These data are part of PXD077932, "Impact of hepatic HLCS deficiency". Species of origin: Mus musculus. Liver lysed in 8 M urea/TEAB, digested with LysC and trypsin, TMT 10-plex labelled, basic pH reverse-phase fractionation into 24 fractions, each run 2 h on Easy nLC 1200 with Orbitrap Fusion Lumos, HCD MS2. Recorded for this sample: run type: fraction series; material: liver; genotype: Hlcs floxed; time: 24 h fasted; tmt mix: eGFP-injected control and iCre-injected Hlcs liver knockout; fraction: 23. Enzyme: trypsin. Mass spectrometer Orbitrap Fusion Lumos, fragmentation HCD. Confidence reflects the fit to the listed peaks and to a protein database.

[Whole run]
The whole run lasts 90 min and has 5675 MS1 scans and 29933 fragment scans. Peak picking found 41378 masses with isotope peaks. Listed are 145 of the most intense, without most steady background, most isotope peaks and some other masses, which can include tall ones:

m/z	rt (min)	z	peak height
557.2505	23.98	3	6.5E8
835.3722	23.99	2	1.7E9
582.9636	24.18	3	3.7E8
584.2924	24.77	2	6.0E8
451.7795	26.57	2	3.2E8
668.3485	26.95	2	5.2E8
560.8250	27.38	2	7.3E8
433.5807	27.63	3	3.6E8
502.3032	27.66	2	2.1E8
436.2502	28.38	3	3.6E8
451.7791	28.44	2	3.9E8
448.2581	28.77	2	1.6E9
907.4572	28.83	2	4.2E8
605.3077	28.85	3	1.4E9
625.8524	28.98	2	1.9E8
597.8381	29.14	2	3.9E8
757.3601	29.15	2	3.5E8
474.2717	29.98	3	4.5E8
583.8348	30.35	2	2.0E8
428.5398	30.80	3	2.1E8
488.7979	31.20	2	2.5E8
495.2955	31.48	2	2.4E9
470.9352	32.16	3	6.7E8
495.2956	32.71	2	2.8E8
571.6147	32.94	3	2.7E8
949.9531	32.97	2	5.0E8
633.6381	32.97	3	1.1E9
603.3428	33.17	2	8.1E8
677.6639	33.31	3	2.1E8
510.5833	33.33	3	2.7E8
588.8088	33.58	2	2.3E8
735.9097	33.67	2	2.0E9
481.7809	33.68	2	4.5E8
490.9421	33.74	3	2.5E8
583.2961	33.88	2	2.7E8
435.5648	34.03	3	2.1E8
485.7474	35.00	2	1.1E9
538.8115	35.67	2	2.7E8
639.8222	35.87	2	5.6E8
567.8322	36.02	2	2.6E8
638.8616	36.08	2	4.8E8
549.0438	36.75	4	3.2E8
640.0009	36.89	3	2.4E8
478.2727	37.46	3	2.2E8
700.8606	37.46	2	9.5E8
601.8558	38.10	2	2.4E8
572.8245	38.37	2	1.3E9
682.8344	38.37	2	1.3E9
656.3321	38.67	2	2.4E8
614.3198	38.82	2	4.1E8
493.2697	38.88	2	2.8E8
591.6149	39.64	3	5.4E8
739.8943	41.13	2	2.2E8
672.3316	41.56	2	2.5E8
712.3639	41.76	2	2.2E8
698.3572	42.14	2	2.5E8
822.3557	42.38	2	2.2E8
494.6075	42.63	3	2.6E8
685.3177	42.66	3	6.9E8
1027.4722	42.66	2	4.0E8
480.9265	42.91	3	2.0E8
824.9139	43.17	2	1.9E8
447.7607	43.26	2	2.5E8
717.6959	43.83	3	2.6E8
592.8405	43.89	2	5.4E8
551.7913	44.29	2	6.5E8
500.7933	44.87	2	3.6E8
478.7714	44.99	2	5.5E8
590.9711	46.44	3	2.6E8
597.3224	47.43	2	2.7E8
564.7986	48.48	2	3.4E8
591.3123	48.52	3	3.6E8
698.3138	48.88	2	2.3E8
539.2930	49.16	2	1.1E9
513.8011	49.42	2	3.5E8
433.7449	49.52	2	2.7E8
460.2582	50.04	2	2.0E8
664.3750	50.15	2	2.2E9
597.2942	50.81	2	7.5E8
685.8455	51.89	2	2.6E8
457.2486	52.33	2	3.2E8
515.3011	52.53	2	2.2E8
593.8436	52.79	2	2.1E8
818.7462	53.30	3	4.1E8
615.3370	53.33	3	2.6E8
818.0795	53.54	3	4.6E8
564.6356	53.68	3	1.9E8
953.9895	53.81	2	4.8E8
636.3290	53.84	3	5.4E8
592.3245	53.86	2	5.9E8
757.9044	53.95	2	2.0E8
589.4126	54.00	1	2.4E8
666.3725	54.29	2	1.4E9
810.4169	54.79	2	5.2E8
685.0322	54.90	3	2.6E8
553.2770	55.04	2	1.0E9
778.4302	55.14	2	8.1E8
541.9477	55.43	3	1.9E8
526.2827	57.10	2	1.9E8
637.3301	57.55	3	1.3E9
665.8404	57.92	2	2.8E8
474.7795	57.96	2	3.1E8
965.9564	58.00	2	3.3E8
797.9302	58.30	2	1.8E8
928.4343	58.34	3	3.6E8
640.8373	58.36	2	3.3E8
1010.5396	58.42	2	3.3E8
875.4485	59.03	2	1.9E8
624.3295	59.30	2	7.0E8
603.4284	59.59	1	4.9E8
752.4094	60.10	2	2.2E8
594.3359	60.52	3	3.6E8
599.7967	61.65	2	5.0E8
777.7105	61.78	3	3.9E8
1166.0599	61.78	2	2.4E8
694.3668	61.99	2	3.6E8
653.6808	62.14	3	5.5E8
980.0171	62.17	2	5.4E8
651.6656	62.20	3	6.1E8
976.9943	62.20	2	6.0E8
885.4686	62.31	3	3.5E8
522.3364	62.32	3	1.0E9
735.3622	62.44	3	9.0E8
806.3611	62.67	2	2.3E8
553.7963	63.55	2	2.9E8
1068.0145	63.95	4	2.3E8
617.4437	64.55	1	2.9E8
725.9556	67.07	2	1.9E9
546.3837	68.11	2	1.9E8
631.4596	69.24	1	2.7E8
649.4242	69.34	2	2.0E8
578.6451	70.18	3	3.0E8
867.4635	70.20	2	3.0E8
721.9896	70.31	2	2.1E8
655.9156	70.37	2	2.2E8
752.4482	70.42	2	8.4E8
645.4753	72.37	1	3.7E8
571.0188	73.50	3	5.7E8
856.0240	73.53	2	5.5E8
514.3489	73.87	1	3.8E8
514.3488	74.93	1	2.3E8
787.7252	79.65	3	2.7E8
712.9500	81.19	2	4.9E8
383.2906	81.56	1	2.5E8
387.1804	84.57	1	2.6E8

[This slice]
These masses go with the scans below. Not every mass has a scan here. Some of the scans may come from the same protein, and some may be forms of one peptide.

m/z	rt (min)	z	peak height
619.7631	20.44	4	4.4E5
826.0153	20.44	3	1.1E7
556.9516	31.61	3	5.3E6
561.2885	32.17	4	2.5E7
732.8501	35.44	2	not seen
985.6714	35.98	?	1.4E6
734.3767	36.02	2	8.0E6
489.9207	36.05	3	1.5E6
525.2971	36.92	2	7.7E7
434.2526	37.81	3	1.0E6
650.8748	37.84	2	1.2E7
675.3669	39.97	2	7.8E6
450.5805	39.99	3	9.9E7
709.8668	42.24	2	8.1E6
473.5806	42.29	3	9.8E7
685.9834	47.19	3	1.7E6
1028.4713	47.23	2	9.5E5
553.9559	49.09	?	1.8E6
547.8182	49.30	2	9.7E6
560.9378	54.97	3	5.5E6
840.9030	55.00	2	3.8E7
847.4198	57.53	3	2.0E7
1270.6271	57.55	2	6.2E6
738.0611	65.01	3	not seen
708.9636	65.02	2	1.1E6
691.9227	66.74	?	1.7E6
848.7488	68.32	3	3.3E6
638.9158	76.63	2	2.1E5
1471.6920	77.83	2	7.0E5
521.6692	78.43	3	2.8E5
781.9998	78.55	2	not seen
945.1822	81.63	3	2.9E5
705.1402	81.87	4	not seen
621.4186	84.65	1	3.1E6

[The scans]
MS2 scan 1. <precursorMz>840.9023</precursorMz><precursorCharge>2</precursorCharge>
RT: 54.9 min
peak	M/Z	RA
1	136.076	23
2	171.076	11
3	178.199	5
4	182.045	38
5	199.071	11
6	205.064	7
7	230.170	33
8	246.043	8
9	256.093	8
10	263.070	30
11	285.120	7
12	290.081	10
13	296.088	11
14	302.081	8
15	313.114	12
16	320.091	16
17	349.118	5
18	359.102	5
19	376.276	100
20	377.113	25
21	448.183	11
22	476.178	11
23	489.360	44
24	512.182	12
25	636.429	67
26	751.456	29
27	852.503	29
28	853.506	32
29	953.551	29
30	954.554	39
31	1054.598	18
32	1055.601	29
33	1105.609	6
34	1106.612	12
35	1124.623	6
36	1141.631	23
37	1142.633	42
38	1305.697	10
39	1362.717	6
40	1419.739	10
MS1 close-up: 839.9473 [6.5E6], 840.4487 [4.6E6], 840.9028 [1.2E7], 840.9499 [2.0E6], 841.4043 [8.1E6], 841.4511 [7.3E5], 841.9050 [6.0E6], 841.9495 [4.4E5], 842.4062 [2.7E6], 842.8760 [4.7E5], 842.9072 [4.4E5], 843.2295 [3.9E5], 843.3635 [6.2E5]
Marked peaks: 376.28 y1 | 489.36 y2 | 636.43 y3 | 751.46 y4 | 852.50 y5 | 953.55 y6 | 1054.60 y7 | 1141.63 y8 | 263.07 b2 | 320.09 b3 | 377.11 b4 | 199.07 b2-CH4SO | 256.09 b3-CH4SO | 302.08 b3-H2O | 313.11 b4-CH4SO | 359.10 b4-H2O | 476.18 b5-CH4SO | 349.12 a4 | 205.06 int. M(ox)G | 136.08 immonium Y | 230.17 whole tag
Sequence: DM(ox)GGYSTTTDFIK(tmt)
Confidence in the match: 0.99

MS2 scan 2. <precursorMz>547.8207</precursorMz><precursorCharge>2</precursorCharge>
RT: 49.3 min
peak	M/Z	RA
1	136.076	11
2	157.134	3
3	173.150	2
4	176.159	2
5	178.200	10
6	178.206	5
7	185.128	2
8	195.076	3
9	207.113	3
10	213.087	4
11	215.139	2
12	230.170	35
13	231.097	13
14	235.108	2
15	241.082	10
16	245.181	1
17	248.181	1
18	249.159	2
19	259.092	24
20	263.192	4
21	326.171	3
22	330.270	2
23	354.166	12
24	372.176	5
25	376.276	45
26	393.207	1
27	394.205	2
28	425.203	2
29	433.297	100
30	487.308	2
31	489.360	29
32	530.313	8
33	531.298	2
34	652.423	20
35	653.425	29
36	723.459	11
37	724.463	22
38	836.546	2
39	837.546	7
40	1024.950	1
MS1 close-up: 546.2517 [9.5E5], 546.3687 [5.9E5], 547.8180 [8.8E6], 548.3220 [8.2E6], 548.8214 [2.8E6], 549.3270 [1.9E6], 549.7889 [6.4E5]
Marked peaks: -
Sequence: no reliable match

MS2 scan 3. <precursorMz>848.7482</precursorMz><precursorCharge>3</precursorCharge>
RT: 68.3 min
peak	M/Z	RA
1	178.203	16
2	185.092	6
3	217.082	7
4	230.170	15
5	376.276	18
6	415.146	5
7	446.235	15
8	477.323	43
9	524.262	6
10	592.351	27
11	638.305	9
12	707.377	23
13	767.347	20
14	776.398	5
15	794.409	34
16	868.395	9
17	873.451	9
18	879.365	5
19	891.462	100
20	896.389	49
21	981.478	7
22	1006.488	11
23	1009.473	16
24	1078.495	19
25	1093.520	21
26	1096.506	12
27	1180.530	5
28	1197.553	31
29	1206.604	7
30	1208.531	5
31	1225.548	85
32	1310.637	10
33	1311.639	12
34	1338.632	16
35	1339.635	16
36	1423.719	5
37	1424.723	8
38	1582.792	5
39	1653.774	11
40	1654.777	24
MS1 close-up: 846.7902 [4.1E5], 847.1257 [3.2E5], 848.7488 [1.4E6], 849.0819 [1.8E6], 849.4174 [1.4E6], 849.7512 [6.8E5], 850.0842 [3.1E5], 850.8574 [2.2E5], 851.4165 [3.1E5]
Marked peaks: 376.28 y1 | 477.32 y2 | 592.35 y3 | 707.38 y4 | 794.41 y5 | 891.46 y6 | 446.24 y6 2+ | 1006.49 y7 | 1093.52 y8 | 1206.60 y9 | 524.26 b4 | 638.31 b5 | 767.35 b6 | 896.39 b7 | 1009.47 b8 | 1096.51 b9 | 1225.55 b10 | 1338.63 b11 | 1653.77 b14 | 776.40 y5-H2O | 873.45 y6-H2O | 879.37 b7-NH3 | 1078.50 b9-H2O | 1208.53 b10-NH3 | 868.40 a7 | 981.48 a8 | 1197.55 a10 | 1310.64 a11 | 185.09 int. PS | 217.08 int. SE | 415.15 int. DPSD | 230.17 whole tag | 1311.64 a11 M+1 | 1339.64 b11 M+1
Sequence: RGYFNEELSEILSDPSDDTK(tmt)
Confidence in the match: 0.99

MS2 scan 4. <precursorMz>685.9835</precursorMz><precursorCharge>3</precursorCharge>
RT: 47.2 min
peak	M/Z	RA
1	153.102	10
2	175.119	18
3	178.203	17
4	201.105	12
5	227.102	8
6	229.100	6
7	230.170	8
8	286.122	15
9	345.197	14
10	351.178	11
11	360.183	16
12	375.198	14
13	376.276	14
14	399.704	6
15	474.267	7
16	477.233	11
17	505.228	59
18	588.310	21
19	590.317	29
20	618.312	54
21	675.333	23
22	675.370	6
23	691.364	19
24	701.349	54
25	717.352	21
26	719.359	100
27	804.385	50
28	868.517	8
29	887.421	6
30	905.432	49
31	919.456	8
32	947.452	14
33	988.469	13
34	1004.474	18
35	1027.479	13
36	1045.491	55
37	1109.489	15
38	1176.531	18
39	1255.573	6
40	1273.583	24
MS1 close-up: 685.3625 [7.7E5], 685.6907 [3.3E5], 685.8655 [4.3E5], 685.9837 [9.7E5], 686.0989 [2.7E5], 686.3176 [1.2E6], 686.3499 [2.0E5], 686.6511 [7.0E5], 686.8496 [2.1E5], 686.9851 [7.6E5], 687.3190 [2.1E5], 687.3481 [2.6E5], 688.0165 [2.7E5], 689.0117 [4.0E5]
Marked peaks: 175.12 y1 | 375.20 y3 | 474.27 y4 | 588.31 y5 | 717.35 y6 | 804.39 y7 | 905.43 y8 | 1109.49 y10 | 345.20 b1 | 505.23 b2 | 618.31 b3 | 719.36 b4 | 947.45 b6 | 1004.47 b7 | 887.42 y8-H2O | 988.47 y9-CH4SO | 1045.49 y10-CH4SO | 1176.53 y11-CH4SO | 1273.58 y12-CH4SO | 701.35 b4-H2O | 477.23 a2 | 590.32 a3 | 691.36 a4 | 919.46 a6 | 201.11 int. PM-CO | 229.10 int. PM | 286.12 int. PMG | 230.17 whole tag
Sequence: (tmt)-DC(cam)LTPMGM(ox)TSENVAER
Confidence in the match: 0.99

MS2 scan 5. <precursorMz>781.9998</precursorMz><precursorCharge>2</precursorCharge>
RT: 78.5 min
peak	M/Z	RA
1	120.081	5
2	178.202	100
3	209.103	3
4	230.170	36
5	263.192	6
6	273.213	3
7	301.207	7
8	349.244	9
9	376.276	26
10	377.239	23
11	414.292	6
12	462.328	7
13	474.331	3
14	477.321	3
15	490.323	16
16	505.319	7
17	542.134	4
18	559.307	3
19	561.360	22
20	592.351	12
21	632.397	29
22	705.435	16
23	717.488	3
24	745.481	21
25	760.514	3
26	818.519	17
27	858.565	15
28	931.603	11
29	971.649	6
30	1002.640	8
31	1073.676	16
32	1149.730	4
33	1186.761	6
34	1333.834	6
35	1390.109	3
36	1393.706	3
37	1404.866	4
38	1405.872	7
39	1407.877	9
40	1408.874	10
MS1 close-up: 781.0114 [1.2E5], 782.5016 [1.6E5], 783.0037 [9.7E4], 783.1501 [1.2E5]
Marked peaks: 376.28 y1 | 505.32 y2 | 592.35 y3 | 705.44 y4 | 818.52 y5 | 931.60 y6 | 1002.64 y7 | 1073.68 y8 | 1186.76 y9 | 377.24 b1 | 490.32 b2 | 561.36 b3 | 632.40 b4 | 745.48 b5 | 858.57 b6 | 971.65 b7 | 349.24 a1 | 462.33 a2 | 717.49 a5 | 120.08 immonium F | 230.17 whole tag
Sequence: (tmt)-FIAAIILSEK(tmt)
Confidence in the match: 0.99

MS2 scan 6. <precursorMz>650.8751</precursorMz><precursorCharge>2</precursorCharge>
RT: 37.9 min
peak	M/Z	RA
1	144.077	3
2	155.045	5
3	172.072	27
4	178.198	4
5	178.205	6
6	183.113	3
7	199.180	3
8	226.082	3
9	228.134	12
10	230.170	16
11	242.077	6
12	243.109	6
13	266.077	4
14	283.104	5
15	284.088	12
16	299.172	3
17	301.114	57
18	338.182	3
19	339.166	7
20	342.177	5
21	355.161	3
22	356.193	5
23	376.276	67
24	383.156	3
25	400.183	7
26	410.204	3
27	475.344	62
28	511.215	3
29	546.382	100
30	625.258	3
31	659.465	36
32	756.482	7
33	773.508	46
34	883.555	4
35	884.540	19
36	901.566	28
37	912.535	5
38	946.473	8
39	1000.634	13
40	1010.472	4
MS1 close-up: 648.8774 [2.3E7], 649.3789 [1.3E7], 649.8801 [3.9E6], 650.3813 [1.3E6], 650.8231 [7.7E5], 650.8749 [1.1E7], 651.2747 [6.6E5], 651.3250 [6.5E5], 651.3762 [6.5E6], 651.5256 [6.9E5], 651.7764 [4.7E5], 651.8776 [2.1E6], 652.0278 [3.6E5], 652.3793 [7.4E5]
Marked peaks: 376.28 y1 | 475.34 y2 | 546.38 y3 | 659.47 y4 | 773.51 y5 | 901.57 y6 | 1000.63 y7 | 172.07 b2 | 301.11 b3 | 400.18 b4 | 756.48 y5-NH3 | 884.54 y6-NH3 | 155.05 b2-NH3 | 283.10 b3-H2O | 284.09 b3-NH3 | 383.16 b4-NH3 | 511.22 b5-NH3 | 625.26 b6-NH3 | 144.08 a2 | 228.13 int. VQ | 243.11 int. QN | 299.17 int. NLA | 342.18 int. VQN | 356.19 int. QNL | 230.17 whole tag
Sequence: NGEVQNLAVK(tmt)
Confidence in the match: 0.99

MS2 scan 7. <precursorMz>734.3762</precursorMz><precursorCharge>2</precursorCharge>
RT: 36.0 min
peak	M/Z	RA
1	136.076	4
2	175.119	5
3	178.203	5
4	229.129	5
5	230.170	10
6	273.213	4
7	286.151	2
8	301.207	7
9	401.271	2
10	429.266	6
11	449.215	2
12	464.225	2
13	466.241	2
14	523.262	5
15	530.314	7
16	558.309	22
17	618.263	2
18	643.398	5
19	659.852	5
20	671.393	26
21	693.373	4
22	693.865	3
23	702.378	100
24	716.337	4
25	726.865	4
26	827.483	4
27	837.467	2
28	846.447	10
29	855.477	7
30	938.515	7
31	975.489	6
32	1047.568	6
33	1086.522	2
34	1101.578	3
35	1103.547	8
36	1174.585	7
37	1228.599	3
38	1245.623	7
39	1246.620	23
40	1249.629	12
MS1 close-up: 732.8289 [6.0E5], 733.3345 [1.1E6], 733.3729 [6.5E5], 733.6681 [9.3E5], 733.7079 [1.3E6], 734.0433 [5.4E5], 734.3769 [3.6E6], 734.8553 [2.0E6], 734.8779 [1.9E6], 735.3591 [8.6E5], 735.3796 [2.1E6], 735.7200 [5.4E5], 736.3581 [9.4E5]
Marked peaks: 175.12 y1 | 466.24 y3 | 301.21 b1 | 429.27 b2 | 558.31 b3 | 671.39 b4 | 855.48 b6 | 286.15 y2-NH3 | 449.22 y3-NH3 | 846.45 y7-CH4SO | 975.49 y8-CH4SO | 1103.55 y9-CH4SO | 837.47 b6-H2O | 938.52 b7-CH4SO | 1101.58 b8-CH4SO | 273.21 a1 | 401.27 a2 | 530.31 a3 | 643.40 a4 | 827.48 a6 | 702.38 prec-CH4SO 2+ | 136.08 immonium Y | 230.17 whole tag
Sequence: (tmt)-AQELPSM(ox)YQR
Confidence in the match: 0.99

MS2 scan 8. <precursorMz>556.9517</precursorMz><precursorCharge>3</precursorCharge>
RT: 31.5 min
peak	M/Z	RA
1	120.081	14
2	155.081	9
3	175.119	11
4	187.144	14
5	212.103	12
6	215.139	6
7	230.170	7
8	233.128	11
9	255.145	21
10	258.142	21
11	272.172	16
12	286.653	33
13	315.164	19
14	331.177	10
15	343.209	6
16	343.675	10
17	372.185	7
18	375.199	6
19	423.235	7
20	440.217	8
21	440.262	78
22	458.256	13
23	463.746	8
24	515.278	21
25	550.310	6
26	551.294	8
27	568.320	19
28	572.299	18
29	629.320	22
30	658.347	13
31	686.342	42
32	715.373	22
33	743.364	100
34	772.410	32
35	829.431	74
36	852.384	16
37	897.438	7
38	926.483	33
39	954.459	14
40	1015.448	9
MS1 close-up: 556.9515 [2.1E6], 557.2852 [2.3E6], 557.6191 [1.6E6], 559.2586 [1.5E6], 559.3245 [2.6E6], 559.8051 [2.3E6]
Marked peaks: 175.12 y1 | 272.17 y2 | 343.21 y3 | 440.26 y4 | 568.32 y5 | 772.41 y7 | 829.43 y8 | 926.48 y9 | 463.75 y9 2+ | 458.26 b4 | 515.28 b5 | 572.30 b6 | 629.32 b7 | 686.34 b8 | 743.36 b9 | 897.44 b11 | 954.46 b12 | 255.15 y2-NH3 | 423.24 y4-NH3 | 551.29 y5-NH3 | 658.35 a8 | 715.37 a9 | 155.08 int. GP | 212.10 int. GGP | 120.08 immonium F | 230.17 whole tag
Sequence: (tmt)-GGGGGGGGGPGGFQPAPR
Confidence in the match: 0.99

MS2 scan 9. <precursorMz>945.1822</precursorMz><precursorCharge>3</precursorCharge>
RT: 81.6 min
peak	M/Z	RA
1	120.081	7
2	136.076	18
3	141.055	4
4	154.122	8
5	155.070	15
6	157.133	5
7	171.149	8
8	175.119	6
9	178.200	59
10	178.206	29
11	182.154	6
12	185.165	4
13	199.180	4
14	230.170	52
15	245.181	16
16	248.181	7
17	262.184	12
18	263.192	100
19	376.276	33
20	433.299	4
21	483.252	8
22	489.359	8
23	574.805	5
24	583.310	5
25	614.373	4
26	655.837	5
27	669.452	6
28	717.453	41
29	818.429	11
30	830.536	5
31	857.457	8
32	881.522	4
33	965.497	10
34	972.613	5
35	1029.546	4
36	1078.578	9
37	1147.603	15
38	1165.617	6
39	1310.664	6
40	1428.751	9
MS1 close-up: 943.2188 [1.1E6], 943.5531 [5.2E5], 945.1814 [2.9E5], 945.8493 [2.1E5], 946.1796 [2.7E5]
Marked peaks: 376.28 y1 | 489.36 y2 | 245.18 y2 2+ | 717.45 y4 | 830.54 y5 | 972.61 y7 | 818.43 b5 | 965.50 b6 | 1078.58 b7 | 1165.62 b8 | 1147.60 b8-H2O | 1310.66 b9-H2O | 120.08 immonium F | 136.08 immonium Y | 230.17 whole tag
Sequence: (tmt)-VM(ox)EVNFLSYVVM(ox)STAALPMLK(tmt)
Confidence in the match: 0.90

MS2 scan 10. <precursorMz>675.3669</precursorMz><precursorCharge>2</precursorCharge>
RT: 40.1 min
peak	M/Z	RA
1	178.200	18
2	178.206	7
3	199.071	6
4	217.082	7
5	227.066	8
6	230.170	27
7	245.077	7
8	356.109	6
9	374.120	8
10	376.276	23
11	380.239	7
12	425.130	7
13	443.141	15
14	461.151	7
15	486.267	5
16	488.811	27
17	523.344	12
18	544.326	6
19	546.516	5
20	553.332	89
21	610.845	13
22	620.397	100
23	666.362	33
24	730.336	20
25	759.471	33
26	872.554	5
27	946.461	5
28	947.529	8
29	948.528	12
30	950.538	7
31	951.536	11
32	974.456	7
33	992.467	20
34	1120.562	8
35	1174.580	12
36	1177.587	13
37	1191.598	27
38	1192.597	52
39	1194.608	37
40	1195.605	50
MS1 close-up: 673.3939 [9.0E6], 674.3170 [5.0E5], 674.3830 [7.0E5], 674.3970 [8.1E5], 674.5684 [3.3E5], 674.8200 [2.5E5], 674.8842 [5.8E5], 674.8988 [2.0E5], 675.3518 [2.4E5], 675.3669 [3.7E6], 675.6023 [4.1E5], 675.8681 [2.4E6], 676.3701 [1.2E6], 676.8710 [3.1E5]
Marked peaks: 376.28 y1 | 523.34 y2 | 620.40 y3 | 488.81 y6 2+ | 553.33 y7 2+ | 610.85 y8 2+ | 245.08 b2 | 374.12 b3 | 461.15 b4 | 730.34 b6 | 974.46 b8 | 759.47 y4-NH3 | 380.24 y4-NH3 2+ | 872.55 y5-NH3 | 544.33 y7-H2O 2+ | 227.07 b2-H2O | 356.11 b3-H2O | 443.14 b4-H2O | 217.08 a2 | 946.46 a8 | 666.36 prec-H2O 2+ | 486.27 int. ESIR | 230.17 whole tag
Sequence: EDESIRPFK(tmt)
Confidence in the match: 0.99

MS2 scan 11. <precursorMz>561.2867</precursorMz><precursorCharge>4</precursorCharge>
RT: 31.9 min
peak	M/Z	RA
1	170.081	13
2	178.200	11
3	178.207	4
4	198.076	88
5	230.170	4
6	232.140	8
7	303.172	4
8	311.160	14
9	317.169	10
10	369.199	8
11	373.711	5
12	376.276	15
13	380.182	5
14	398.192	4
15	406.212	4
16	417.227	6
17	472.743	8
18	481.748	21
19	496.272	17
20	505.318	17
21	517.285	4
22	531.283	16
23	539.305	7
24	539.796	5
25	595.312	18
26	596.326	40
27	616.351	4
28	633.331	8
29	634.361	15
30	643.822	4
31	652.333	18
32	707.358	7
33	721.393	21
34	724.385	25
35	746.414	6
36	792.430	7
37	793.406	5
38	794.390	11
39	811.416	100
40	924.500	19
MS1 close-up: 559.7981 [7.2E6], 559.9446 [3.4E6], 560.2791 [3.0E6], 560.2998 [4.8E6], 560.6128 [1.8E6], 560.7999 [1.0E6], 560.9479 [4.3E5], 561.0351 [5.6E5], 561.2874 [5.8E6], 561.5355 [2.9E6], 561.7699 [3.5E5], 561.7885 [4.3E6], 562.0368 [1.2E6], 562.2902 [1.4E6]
Marked peaks: 376.28 y1 | 505.32 y2 | 634.36 y3 | 721.39 y4 | 792.43 y5 | 496.27 b2 | 633.33 b3 | 317.17 b3 2+ | 746.41 b4 | 373.71 b4 2+ | 417.23 b5 2+ | 481.75 b6 2+ | 531.28 b7 2+ | 595.31 b8 2+ | 652.33 b9 2+ | 616.35 y3-H2O | 472.74 b6-H2O 2+ | 643.82 b9-NH3 2+ | 230.17 whole tag
Sequence: (tmt)-EHHLSEVQNM(ox)ASEEK(tmt)
Confidence in the match: 0.99

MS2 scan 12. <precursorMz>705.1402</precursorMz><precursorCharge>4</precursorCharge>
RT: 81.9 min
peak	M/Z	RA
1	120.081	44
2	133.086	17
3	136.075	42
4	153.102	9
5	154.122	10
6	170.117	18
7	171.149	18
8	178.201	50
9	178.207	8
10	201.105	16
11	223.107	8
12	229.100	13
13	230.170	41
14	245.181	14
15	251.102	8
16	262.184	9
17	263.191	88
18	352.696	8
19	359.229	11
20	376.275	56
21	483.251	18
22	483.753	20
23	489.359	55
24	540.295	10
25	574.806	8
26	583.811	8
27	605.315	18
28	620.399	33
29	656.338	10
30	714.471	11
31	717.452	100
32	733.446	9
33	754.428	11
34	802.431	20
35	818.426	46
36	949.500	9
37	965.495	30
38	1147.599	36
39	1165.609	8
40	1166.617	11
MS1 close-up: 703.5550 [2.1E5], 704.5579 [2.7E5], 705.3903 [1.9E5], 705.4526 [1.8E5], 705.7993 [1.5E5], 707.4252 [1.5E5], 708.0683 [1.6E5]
Relative to scan 9, the neutral mass is about 15.99 Da lighter. The peaks in common include scan 9's b5, b6, b8, y1, y2, y2 2+ and y4.
Marked peaks: 376.28 y1 | 489.36 y2 | 245.18 y2 2+ | 620.40 y3 | 717.45 y4 | 359.23 y4 2+ | 605.32 b3 | 818.43 b5 | 965.50 b6 | 1165.61 b8 | 754.43 b5-CH4SO | 1147.60 b8-H2O | 201.11 int. PM-CO | 223.11 int. SY-CO | 229.10 int. PM | 251.10 int. SY | 120.08 immonium F | 136.08 immonium Y | 230.17 whole tag | 1166.62 b8 M+1
Sequence: (tmt)-VM(ox)EVNFLSYVVMSTAALPMLK(tmt)
Confidence in the match: 0.90

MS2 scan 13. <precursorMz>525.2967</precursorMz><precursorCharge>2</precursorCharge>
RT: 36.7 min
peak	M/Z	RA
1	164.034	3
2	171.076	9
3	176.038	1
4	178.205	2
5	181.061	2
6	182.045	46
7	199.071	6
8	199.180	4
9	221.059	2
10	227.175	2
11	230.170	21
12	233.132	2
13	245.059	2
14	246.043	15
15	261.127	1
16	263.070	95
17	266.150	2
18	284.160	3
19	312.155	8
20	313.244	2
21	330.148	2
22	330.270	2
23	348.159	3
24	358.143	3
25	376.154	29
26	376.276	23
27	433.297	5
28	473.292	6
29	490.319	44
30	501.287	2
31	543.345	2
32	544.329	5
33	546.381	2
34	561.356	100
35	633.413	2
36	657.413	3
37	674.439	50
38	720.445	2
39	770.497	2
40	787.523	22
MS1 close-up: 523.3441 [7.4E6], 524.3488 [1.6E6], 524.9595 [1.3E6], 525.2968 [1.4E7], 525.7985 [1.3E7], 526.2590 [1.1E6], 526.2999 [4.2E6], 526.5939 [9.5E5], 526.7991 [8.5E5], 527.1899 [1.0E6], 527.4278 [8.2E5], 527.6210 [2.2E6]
Marked peaks: 376.28 y1 | 433.30 y2 | 561.36 y3 | 674.44 y4 | 376.15 b3 | 543.35 y3-H2O | 544.33 y3-NH3 | 657.41 y4-NH3 | 312.16 b3-CH4SO | 358.14 b3-H2O | 348.16 a3 | 230.17 whole tag
Sequence: (ac)-M(ox)SVLQGK(tmt)
Confidence in the match: 0.99

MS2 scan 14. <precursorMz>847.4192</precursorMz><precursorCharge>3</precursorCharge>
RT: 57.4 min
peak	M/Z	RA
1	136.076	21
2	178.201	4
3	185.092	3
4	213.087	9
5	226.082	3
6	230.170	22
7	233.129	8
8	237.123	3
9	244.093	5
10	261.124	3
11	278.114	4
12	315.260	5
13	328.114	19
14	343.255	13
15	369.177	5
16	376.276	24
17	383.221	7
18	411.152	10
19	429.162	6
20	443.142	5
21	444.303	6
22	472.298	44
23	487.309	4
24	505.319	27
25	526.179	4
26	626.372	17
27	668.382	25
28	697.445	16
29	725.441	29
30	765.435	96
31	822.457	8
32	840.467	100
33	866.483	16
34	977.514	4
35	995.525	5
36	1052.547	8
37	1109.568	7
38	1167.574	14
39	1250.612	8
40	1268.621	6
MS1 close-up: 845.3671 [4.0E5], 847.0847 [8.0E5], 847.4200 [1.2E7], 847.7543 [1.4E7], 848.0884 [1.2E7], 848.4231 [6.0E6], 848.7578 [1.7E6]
Marked peaks: 376.28 y1 | 505.32 y2 | 668.38 y3 | 765.44 y4 | 383.22 y4 2+ | 866.48 y5 | 995.53 y6 | 1109.57 y7 | 343.26 b1 | 472.30 b2 | 626.37 b4 | 725.44 b5 | 840.47 b6 | 1052.55 b8 | 1167.57 b9 | 1268.62 b10 | 487.31 y2-H2O | 977.51 y6-H2O | 822.46 b6-H2O | 1250.61 b10-H2O | 315.26 a1 | 444.30 a2 | 697.45 a5 | 185.09 int. DP-CO | 213.09 int. DP | 226.08 int. NE-H2O | 233.13 int. PY-CO | 244.09 int. NE | 261.12 int. PY | 278.11 int. YN | 328.11 int. DPD | 369.18 int. PGVD | 429.16 int. PDDT | 443.14 int. DPDD | 136.08 immonium Y | 230.17 whole tag
Sequence: (tmt)-IEPGVDPDDTYNETPYEK(tmt)
Confidence in the match: 0.99

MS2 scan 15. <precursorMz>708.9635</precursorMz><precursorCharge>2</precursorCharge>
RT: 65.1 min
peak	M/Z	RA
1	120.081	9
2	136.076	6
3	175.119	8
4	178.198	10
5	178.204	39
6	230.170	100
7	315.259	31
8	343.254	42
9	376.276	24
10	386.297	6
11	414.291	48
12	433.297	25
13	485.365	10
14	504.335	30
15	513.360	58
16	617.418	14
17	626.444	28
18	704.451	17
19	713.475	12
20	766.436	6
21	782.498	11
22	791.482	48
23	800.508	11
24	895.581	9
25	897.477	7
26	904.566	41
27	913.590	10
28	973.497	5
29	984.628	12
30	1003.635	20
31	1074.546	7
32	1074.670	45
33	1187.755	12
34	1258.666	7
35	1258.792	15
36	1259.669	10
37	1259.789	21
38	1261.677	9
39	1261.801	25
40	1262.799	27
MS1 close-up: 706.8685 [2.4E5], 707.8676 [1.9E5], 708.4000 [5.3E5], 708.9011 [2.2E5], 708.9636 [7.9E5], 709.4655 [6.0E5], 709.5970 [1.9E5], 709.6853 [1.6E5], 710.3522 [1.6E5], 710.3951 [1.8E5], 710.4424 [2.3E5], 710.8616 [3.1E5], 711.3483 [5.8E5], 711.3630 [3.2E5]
Marked peaks: 376.28 y1 | 433.30 y2 | 504.34 y3 | 617.42 y4 | 704.45 y5 | 791.48 y6 | 904.57 y7 | 1003.64 y8 | 1074.67 y9 | 343.25 b1 | 414.29 b2 | 513.36 b3 | 626.44 b4 | 713.48 b5 | 800.51 b6 | 913.59 b7 | 984.63 b8 | 782.50 b6-H2O | 895.58 b7-H2O | 315.26 a1 | 386.30 a2 | 485.37 a3 | 230.17 whole tag
Sequence: (tmt)-IAVISSLAGK(tmt)
Confidence in the match: 0.99

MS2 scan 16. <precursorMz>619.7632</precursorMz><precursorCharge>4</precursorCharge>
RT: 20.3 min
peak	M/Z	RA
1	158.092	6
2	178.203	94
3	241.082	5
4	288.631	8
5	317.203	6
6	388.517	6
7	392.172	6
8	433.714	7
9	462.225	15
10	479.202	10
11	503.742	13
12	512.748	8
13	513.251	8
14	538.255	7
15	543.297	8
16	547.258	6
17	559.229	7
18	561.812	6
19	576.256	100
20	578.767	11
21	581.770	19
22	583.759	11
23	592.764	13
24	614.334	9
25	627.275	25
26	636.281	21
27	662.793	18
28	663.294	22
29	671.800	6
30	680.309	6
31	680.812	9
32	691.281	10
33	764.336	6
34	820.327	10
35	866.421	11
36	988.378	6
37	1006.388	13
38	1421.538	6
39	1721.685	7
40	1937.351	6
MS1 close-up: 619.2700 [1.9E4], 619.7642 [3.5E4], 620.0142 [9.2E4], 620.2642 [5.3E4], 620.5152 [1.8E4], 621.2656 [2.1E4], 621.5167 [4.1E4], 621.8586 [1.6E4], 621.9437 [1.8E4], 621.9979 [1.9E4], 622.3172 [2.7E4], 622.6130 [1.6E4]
Marked peaks: 392.17 y3 | 479.20 y4 | 576.26 y5 | 288.63 y5 2+ | 691.28 y6 | 820.33 y7 | 1006.39 y9 | 317.20 b1 | 543.30 b3 | 614.33 b4 | 866.42 b6 | 433.71 b6 2+ | 462.23 b7 2+ | 512.75 b8 2+ | 592.76 b9 2+ | 636.28 b10 2+ | 671.80 b11 2+ | 764.34 b13 2+ | 158.09 y1-NH3 | 559.23 y5-NH3 | 988.38 y9-H2O | 503.74 b8-H2O 2+ | 583.76 b9-H2O 2+ | 627.28 b10-H2O 2+ | 662.79 b11-H2O 2+ | 513.25 b8 2+ M+1 | 663.29 b11-H2O 2+ M+1
Sequence: (tmt)-SPEAHDGTC(cam)SAQGEEDPSC(cam)GR
Confidence in the match: 0.99

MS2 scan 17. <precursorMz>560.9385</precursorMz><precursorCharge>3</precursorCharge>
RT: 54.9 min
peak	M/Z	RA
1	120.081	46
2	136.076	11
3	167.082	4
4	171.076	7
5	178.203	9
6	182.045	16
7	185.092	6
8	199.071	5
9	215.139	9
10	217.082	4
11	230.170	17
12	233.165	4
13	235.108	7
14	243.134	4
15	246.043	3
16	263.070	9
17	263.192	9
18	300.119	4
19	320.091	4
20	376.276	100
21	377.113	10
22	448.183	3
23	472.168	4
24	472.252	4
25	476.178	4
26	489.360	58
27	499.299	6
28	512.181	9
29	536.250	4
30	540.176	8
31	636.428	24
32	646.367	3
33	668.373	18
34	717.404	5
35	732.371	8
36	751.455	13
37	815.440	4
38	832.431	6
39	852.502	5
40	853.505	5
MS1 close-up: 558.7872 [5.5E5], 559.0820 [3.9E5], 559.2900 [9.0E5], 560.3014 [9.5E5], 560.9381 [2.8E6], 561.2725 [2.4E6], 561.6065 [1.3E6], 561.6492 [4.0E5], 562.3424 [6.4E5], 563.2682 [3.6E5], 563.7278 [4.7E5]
The same neutral mass as scan 1, in a different charge state and at about the same time. Shared peaks include that scan's b2, b3, b4, y1, y2, y3, y4 and y5.
Marked peaks: 376.28 y1 | 489.36 y2 | 636.43 y3 | 751.46 y4 | 852.50 y5 | 263.07 b2 | 320.09 b3 | 377.11 b4 | 540.18 b5 | 199.07 b2-CH4SO | 476.18 b5-CH4SO | 512.18 a5 | 217.08 int. TD | 120.08 immonium F | 136.08 immonium Y | 230.17 whole tag | 853.51 y5 M+1
Sequence: DM(ox)GGYSTTTDFIK(tmt)
Confidence in the match: 0.99

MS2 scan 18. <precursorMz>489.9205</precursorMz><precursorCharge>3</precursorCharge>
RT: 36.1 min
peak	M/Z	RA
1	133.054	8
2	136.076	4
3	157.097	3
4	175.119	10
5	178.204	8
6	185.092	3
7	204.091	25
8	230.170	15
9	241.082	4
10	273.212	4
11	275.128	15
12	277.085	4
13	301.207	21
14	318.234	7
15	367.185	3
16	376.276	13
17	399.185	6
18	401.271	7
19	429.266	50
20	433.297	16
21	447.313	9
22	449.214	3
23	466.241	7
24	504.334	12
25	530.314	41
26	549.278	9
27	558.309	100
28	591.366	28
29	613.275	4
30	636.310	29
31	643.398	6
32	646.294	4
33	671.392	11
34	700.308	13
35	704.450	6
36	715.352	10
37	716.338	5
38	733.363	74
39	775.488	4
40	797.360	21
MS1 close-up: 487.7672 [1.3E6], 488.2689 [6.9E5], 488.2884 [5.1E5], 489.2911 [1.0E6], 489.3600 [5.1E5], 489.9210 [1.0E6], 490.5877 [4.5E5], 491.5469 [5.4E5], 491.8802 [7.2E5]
Same neutral mass as scan 7, at another charge and at about the same time. Shared peaks include scan 7's b1, b2, b3, b4, y1 and y3.
Marked peaks: 175.12 y1 | 466.24 y3 | 613.28 y4 | 700.31 y5 | 797.36 y6 | 399.19 y6 2+ | 301.21 b1 | 429.27 b2 | 558.31 b3 | 671.39 b4 | 449.21 y3-NH3 | 549.28 y4-CH4SO | 636.31 y5-CH4SO | 733.36 y6-CH4SO | 367.19 y6-CH4SO 2+ | 273.21 a1 | 401.27 a2 | 530.31 a3 | 643.40 a4 | 157.10 int. PS-CO | 185.09 int. PS | 136.08 immonium Y | 230.17 whole tag
Sequence: (tmt)-AQELPSM(ox)YQR
Confidence in the match: 0.99

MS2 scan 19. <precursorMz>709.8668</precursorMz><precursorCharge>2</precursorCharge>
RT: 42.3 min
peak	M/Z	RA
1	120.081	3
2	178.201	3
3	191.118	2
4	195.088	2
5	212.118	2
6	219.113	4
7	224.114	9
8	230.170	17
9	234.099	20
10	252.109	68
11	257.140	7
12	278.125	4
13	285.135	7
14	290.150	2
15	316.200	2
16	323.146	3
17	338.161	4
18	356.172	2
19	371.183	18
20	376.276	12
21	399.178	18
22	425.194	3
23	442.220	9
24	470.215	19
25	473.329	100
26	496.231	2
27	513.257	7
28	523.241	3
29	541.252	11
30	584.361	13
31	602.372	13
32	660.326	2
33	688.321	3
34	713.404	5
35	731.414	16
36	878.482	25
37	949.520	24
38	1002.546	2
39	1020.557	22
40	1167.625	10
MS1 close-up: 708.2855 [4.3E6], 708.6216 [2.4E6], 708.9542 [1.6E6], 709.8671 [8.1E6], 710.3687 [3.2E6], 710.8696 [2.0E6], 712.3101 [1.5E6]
Marked peaks: 376.28 y1 | 473.33 y2 | 602.37 y3 | 731.41 y4 | 878.48 y5 | 949.52 y6 | 1020.56 y7 | 1167.63 y8 | 252.11 b3 | 399.18 b4 | 470.22 b5 | 541.25 b6 | 688.32 b7 | 584.36 y3-H2O | 713.40 y4-H2O | 1002.55 y7-H2O | 234.10 b3-H2O | 523.24 b6-H2O | 224.11 a3 | 371.18 a4 | 442.22 a5 | 513.26 a6 | 660.33 a7 | 191.12 int. FA-CO | 195.09 int. GH | 219.11 int. FA | 257.14 int. HF-CO | 285.14 int. HF | 290.15 int. FAA | 356.17 int. HFA | 120.08 immonium F | 230.17 whole tag
Sequence: GGHFAAFEEPK(tmt)
Confidence in the match: 0.99

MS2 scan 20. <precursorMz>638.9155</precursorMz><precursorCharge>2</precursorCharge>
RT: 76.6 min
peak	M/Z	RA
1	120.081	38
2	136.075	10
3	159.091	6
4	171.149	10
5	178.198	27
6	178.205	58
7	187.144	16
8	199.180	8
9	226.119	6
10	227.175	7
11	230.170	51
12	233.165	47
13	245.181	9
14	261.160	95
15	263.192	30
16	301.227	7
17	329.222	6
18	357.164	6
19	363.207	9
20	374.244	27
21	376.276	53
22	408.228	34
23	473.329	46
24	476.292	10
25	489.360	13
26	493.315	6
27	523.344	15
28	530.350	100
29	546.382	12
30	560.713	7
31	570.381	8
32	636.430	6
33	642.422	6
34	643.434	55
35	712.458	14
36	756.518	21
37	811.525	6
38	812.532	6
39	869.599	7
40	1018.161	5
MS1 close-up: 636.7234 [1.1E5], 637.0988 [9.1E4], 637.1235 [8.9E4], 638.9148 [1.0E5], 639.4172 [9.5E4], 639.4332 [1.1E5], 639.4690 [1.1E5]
Marked peaks: 376.28 y1 | 473.33 y2 | 530.35 y3 | 643.43 y4 | 756.52 y5 | 869.60 y6 | 261.16 b2 | 408.23 b3 | 233.17 a2 | 199.18 int. IL-CO | 227.18 int. IL | 374.24 int. LFI | 120.08 immonium F | 230.17 whole tag
Sequence: FLFILLGPK(tmt)
Confidence in the match: 0.99

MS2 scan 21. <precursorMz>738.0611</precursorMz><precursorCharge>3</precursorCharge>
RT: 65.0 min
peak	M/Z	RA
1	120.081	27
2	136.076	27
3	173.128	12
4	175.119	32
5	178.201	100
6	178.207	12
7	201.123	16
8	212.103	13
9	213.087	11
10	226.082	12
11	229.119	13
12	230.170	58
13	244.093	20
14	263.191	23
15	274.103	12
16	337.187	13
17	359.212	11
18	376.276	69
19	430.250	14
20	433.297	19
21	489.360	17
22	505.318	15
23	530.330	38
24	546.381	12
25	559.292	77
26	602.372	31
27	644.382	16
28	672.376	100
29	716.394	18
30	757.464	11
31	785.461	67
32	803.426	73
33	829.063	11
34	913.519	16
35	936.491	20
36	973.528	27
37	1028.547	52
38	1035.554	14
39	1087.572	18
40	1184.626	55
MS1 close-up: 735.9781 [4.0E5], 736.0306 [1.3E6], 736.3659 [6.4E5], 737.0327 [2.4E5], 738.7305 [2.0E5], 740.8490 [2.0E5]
Marked peaks: 175.12 y1 | 530.33 y4 | 716.39 y6 | 803.43 y7 | 973.53 y9 | 1087.57 y10 | 1184.63 y11 | 359.21 b1 | 430.25 b2 | 559.29 b3 | 672.38 b4 | 785.46 b5 | 913.52 b6 | 1028.55 b7 | 644.38 a4 | 757.46 a5 | 173.13 int. LS-CO | 201.12 int. LS | 212.10 int. PN | 213.09 int. DP | 229.12 int. DI | 244.09 int. QD | 274.10 int. SAD | 230.17 whole tag
Sequence: (tmt)-EAELLQDPNGLSADIIER
Confidence in the match: 0.99

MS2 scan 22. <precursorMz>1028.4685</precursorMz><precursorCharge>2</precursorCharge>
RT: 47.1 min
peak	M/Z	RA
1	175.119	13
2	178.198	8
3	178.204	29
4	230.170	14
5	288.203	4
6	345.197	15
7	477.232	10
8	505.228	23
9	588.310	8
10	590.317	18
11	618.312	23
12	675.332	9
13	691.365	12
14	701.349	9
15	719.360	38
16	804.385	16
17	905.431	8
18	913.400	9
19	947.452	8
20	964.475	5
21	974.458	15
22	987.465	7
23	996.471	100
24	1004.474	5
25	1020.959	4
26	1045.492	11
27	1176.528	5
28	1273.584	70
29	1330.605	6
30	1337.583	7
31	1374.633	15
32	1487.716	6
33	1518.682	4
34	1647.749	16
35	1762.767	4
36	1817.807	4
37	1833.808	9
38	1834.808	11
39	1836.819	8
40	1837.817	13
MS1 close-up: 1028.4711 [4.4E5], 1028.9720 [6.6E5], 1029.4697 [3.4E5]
Same neutral mass as scan 4, at another charge and at about the same time. The peaks in common include scan 4's b3, b4, b6, b7, y1, y5, y7 and y8.
Marked peaks: 175.12 y1 | 588.31 y5 | 804.39 y7 | 905.43 y8 | 1337.58 y12 | 345.20 b1 | 505.23 b2 | 618.31 b3 | 719.36 b4 | 947.45 b6 | 1004.47 b7 | 1045.49 y10-CH4SO | 1176.53 y11-CH4SO | 1273.58 y12-CH4SO | 1374.63 y13-CH4SO | 1487.72 y14-CH4SO | 1647.75 y15-CH4SO | 701.35 b4-H2O | 1518.68 b12-CH4SO | 477.23 a2 | 590.32 a3 | 691.37 a4 | 996.47 prec-CH4SO 2+ | 230.17 whole tag
Sequence: (tmt)-DC(cam)LTPMGM(ox)TSENVAER
Confidence in the match: 0.99

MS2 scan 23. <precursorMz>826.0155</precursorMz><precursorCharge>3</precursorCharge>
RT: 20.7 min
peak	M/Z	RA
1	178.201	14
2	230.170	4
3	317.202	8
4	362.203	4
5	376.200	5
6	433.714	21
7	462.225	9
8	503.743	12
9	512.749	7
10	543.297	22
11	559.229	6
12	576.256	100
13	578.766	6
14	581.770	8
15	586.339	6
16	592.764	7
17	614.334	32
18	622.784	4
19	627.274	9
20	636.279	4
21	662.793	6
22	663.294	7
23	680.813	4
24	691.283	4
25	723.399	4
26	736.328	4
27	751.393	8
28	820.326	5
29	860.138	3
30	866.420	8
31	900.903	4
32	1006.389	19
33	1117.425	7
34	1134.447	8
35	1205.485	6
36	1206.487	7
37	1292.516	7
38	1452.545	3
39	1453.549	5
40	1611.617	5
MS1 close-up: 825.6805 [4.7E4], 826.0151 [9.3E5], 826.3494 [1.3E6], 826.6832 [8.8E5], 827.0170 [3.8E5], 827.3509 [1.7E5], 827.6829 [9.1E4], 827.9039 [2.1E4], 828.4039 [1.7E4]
The same neutral mass as scan 16, at another charge and at about the same time. Recurring here: scan 16's b7 2+, b8 2+, b9 2+, b10 2+, y5, y6, y7 and y9.
Marked peaks: 576.26 y5 | 691.28 y6 | 820.33 y7 | 1006.39 y9 | 1134.45 y10 | 1205.49 y11 | 1292.52 y12 | 1452.55 y13 | 317.20 b1 | 543.30 b3 | 614.33 b4 | 751.39 b5 | 376.20 b5 2+ | 866.42 b6 | 433.71 b6 2+ | 462.23 b7 2+ | 512.75 b8 2+ | 592.76 b9 2+ | 636.28 b10 2+ | 559.23 y5-NH3 | 1117.43 y10-NH3 | 503.74 b8-H2O 2+ | 627.27 b10-H2O 2+ | 662.79 b11-H2O 2+ | 586.34 a4 | 723.40 a5 | 230.17 whole tag | 663.29 b11-H2O 2+ M+1 | 1206.49 y11 M+1 | 1453.55 y13 M+1
Sequence: (tmt)-SPEAHDGTC(cam)SAQGEEDPSC(cam)GR
Confidence in the match: 0.99

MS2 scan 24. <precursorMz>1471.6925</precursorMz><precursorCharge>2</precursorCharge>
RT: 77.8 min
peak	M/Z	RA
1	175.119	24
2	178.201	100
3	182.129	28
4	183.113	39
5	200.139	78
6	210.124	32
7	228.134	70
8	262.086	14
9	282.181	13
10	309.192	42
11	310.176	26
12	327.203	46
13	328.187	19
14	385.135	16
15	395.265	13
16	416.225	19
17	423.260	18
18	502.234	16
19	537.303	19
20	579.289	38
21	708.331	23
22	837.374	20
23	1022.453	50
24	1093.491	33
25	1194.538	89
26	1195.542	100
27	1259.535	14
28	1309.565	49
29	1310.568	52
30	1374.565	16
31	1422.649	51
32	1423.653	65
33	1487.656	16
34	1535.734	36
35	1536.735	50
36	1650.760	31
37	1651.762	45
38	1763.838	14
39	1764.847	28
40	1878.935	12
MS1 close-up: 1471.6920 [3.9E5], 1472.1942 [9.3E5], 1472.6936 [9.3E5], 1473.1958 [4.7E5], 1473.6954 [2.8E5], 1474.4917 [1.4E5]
Marked peaks: 175.12 y1 | 1194.54 y21 2+ | 228.13 b2 | 327.20 b3 | 416.23 y4-CH4SO | 579.29 y5-CH4SO | 708.33 y6-CH4SO | 837.37 y7-CH4SO | 1022.45 y9-CH4SO | 1093.49 y10-CH4SO | 1309.57 y12-CH4SO | 1422.65 y13-CH4SO | 1535.73 y14-CH4SO | 1650.76 y15-CH4SO | 1763.84 y16-CH4SO | 210.12 b2-H2O | 309.19 b3-H2O | 310.18 b3-NH3 | 423.26 b4-NH3 | 537.30 b5-H2O | 200.14 a2 | 328.19 int. VID | 502.23 int. C(cam)LLD | 1310.57 y12-CH4SO M+1 | 1423.65 y13-CH4SO M+1 | 1536.74 y14-CH4SO M+1 | 1651.76 y15-CH4SO M+1 | 1764.85 y16-CH4SO M+1
Sequence: QVVIDGETC(cam)LLDILDTAGQEEYSAM(ox)R
Confidence in the match: 0.60
Also possible: anything else (confidence 0.40)

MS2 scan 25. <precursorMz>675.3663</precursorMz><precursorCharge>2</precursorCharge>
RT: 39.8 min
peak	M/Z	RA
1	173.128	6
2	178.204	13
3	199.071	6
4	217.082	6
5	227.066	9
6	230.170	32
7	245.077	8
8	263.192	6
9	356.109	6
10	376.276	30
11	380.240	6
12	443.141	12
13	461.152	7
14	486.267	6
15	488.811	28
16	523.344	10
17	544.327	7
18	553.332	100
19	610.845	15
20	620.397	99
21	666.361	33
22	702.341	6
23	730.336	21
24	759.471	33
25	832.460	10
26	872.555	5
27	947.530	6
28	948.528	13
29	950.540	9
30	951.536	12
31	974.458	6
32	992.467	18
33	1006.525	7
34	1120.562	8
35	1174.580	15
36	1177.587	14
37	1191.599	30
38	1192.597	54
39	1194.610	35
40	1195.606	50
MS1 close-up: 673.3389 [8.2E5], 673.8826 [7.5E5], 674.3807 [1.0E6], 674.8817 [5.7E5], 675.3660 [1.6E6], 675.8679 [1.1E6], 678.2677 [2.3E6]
Same precursor as scan 10 and at about the same time. Shared peaks include that scan's b6, b8, y1, y2, y3, y6 2+, y7 2+ and y8 2+.
Marked peaks: 376.28 y1 | 523.34 y2 | 620.40 y3 | 488.81 y6 2+ | 553.33 y7 2+ | 610.85 y8 2+ | 245.08 b2 | 461.15 b4 | 730.34 b6 | 974.46 b8 | 759.47 y4-NH3 | 380.24 y4-NH3 2+ | 872.56 y5-NH3 | 544.33 y7-H2O 2+ | 227.07 b2-H2O | 356.11 b3-H2O | 443.14 b4-H2O | 217.08 a2 | 702.34 a6 | 666.36 prec-H2O 2+ | 486.27 int. ESIR | 230.17 whole tag
Sequence: EDESIRPFK(tmt)
Confidence in the match: 0.99

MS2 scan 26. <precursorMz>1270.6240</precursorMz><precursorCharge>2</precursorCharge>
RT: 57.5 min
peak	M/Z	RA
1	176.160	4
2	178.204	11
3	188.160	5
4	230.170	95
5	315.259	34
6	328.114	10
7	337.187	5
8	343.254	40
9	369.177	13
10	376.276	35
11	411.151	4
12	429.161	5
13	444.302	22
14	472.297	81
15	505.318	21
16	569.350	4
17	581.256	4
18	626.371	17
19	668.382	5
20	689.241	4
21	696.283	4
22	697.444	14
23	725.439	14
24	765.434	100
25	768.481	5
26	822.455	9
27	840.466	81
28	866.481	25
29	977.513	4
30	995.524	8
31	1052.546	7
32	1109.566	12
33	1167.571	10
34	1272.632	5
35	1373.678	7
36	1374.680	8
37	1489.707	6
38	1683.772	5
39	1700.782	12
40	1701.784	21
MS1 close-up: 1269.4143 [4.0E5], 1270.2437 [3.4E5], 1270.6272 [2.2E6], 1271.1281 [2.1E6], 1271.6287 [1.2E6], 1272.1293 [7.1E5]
Same neutral mass as scan 14, at another charge and at about the same time. The peaks in common include that scan's b9, y1, y2, y3, y4, y5, y6 and y7.
Marked peaks: 376.28 y1 | 505.32 y2 | 668.38 y3 | 765.43 y4 | 866.48 y5 | 995.52 y6 | 1109.57 y7 | 1272.63 y8 | 1373.68 y9 | 1700.78 y12 | 343.25 b1 | 472.30 b2 | 569.35 b3 | 626.37 b4 | 725.44 b5 | 840.47 b6 | 1052.55 b8 | 1167.57 b9 | 977.51 y6-H2O | 1683.77 y12-NH3 | 822.46 b6-H2O | 315.26 a1 | 444.30 a2 | 697.44 a5 | 328.11 int. DPD | 369.18 int. PGVD | 429.16 int. PDDT | 581.26 int. PGVDPD | 230.17 whole tag | 1374.68 y9 M+1 | 1701.78 y12 M+1
Sequence: (tmt)-IEPGVDPDDTYNETPYEK(tmt)
Confidence in the match: 0.99

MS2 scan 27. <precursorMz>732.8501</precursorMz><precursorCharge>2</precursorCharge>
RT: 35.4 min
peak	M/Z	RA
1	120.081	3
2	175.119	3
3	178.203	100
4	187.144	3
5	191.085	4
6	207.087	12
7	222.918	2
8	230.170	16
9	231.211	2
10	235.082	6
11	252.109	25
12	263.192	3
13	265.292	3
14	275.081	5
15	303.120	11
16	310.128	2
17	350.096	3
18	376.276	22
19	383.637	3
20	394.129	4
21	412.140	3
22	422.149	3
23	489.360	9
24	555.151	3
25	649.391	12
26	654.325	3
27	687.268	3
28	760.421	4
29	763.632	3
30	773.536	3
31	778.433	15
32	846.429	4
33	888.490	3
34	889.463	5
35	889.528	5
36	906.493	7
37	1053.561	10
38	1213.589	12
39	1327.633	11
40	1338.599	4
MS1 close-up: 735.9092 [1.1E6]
Marked peaks: 376.28 y1 | 489.36 y2 | 649.39 y3 | 778.43 y4 | 906.49 y5 | 1053.56 y6 | 1213.59 y7 | 1327.63 y8 | 252.11 b2 | 412.14 b3 | 687.27 b5 | 760.42 y4-H2O | 888.49 y5-H2O | 889.46 y5-NH3 | 235.08 b2-NH3 | 394.13 b3-H2O | 275.08 int. NC(cam) | 422.15 int. NC(cam)F | 120.08 immonium F | 230.17 whole tag
Sequence: HNC(cam)FQEC(cam)LK(tmt)
Confidence in the match: 0.99

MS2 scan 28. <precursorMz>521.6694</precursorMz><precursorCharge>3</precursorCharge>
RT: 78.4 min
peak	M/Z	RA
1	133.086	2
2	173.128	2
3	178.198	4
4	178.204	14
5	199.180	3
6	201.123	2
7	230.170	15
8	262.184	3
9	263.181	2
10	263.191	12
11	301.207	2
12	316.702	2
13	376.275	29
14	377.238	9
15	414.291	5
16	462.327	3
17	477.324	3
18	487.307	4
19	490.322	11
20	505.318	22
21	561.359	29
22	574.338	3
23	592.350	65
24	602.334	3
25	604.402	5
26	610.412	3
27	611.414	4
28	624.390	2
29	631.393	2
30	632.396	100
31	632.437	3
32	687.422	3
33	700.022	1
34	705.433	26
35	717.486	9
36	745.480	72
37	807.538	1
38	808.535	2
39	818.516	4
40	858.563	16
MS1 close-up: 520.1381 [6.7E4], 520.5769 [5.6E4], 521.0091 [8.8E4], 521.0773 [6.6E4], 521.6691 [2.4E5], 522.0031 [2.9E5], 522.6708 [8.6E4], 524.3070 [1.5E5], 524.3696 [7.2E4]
The same neutral mass as scan 5, at another charge and at about the same time. Recurring here: scan 5's b4, b5, b6, y1, y2, y3, y4 and y5.
Marked peaks: 376.28 y1 | 505.32 y2 | 592.35 y3 | 705.43 y4 | 818.52 y5 | 377.24 b1 | 490.32 b2 | 561.36 b3 | 632.40 b4 | 745.48 b5 | 858.56 b6 | 487.31 y2-H2O | 574.34 y3-H2O | 687.42 y4-H2O | 462.33 a2 | 604.40 a4 | 717.49 a5 | 173.13 int. LS-CO | 201.12 int. LS | 230.17 whole tag
Sequence: (tmt)-FIAAIILSEK(tmt)
Confidence in the match: 0.99

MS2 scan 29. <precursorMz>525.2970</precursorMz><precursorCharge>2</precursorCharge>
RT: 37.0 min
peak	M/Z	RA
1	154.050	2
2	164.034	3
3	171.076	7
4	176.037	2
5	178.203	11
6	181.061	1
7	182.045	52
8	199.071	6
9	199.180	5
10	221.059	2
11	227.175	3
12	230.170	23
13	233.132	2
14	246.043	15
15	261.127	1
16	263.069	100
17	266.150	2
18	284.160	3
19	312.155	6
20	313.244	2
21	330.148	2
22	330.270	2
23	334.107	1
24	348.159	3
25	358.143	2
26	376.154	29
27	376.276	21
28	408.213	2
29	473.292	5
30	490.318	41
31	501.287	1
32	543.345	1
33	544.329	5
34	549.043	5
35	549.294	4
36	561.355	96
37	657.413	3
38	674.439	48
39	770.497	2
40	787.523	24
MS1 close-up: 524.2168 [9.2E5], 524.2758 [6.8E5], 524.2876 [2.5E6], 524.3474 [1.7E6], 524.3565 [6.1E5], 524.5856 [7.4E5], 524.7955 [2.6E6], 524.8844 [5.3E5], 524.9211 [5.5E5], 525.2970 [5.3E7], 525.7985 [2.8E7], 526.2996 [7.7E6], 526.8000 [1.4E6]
Same precursor as scan 13 and at about the same time. Recurring here: scan 13's b3, y1, y3 and y4.
Marked peaks: 376.28 y1 | 561.36 y3 | 674.44 y4 | 376.15 b3 | 543.35 y3-H2O | 544.33 y3-NH3 | 657.41 y4-NH3 | 312.16 b3-CH4SO | 358.14 b3-H2O | 348.16 a3 | 230.17 whole tag
Sequence: (ac)-M(ox)SVLQGK(tmt)
Confidence in the match: 0.95

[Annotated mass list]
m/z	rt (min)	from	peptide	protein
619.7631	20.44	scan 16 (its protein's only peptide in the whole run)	(tmt)-SPEAHDGTC(cam)SAQGEEDPSC(cam)GR	Txndc15 (rests on one peptide)
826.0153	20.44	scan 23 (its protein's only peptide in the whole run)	(tmt)-SPEAHDGTC(cam)SAQGEEDPSC(cam)GR	Txndc15 (rests on one peptide)
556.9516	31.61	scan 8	(tmt)-GGGGGGGGGPGGFQPAPR	Purb
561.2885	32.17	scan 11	(tmt)-EHHLSEVQNM(ox)ASEEK(tmt)	Idh3b
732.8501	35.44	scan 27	HNC(cam)FQEC(cam)LK(tmt)	Iars1
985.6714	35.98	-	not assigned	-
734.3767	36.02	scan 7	(tmt)-AQELPSM(ox)YQR	Phb2
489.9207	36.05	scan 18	(tmt)-AQELPSM(ox)YQR	Phb2
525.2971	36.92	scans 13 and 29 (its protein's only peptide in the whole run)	(ac)-M(ox)SVLQGK(tmt)	Mpv17l (rests on one peptide)
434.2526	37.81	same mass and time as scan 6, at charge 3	NGEVQNLAVK(tmt)	Cand1
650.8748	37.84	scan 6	NGEVQNLAVK(tmt)	Cand1
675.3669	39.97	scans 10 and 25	EDESIRPFK(tmt)	Ephx1
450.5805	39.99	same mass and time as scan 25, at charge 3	EDESIRPFK(tmt)	Ephx1
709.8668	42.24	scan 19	GGHFAAFEEPK(tmt)	Ephx1
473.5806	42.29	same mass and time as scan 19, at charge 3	GGHFAAFEEPK(tmt)	Ephx1
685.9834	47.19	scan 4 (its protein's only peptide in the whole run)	(tmt)-DC(cam)LTPMGM(ox)TSENVAER	Acaa1a (rests on one peptide)
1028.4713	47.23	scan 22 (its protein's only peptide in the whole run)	(tmt)-DC(cam)LTPMGM(ox)TSENVAER	Acaa1a (rests on one peptide)
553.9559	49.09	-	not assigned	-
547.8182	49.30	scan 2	not assigned	-
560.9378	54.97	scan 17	DM(ox)GGYSTTTDFIK(tmt)	Idh3b
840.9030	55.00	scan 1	DM(ox)GGYSTTTDFIK(tmt)	Idh3b
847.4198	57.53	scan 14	(tmt)-IEPGVDPDDTYNETPYEK(tmt)	Rnpep
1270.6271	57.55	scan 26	(tmt)-IEPGVDPDDTYNETPYEK(tmt)	Rnpep
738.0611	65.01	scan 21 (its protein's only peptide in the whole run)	(tmt)-EAELLQDPNGLSADIIER	Lrch1 (rests on one peptide)
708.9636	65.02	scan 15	(tmt)-IAVISSLAGK(tmt)	Hsd11b1
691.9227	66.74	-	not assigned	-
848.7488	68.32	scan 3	RGYFNEELSEILSDPSDDTK(tmt)	Dsp
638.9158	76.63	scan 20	FLFILLGPK(tmt)	Slc4a4
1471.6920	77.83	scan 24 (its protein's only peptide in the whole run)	QVVIDGETC(cam)LLDILDTAGQEEYSAM(ox)R (uncertain)	Kras (or a close relative), if the peptide is right (rests on one peptide)
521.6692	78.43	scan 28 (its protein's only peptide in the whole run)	(tmt)-FIAAIILSEK(tmt)	Plvap (rests on one peptide)
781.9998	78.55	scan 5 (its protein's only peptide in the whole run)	(tmt)-FIAAIILSEK(tmt)	Plvap (rests on one peptide)
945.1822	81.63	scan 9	(tmt)-VM(ox)EVNFLSYVVM(ox)STAALPMLK(tmt)	Hsd11b1
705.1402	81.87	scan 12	(tmt)-VM(ox)EVNFLSYVVMSTAALPMLK(tmt)	Hsd11b1
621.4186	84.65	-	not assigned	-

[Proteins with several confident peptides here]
- Scans 1, 11 and 17: 2 peptides of Isocitrate dehydrogenase [NAD] subunit, mitochondrial (Idh3b, Q91VA7). These scans cover residues 81-95 and 361-373 of its 384 residues.
- Scans 9, 12 and 15: 2 peptides of 11-beta-hydroxysteroid dehydrogenase 1 (Hsd11b1, P50172). These scans cover residues 139-159 and 165-174 of its 292 residues.
- Scans 10, 19 and 25: 2 peptides of Epoxide hydrolase 1 (Ephx1, Q9D379). These scans cover residues 44-52 and 429-439 of its 455 residues.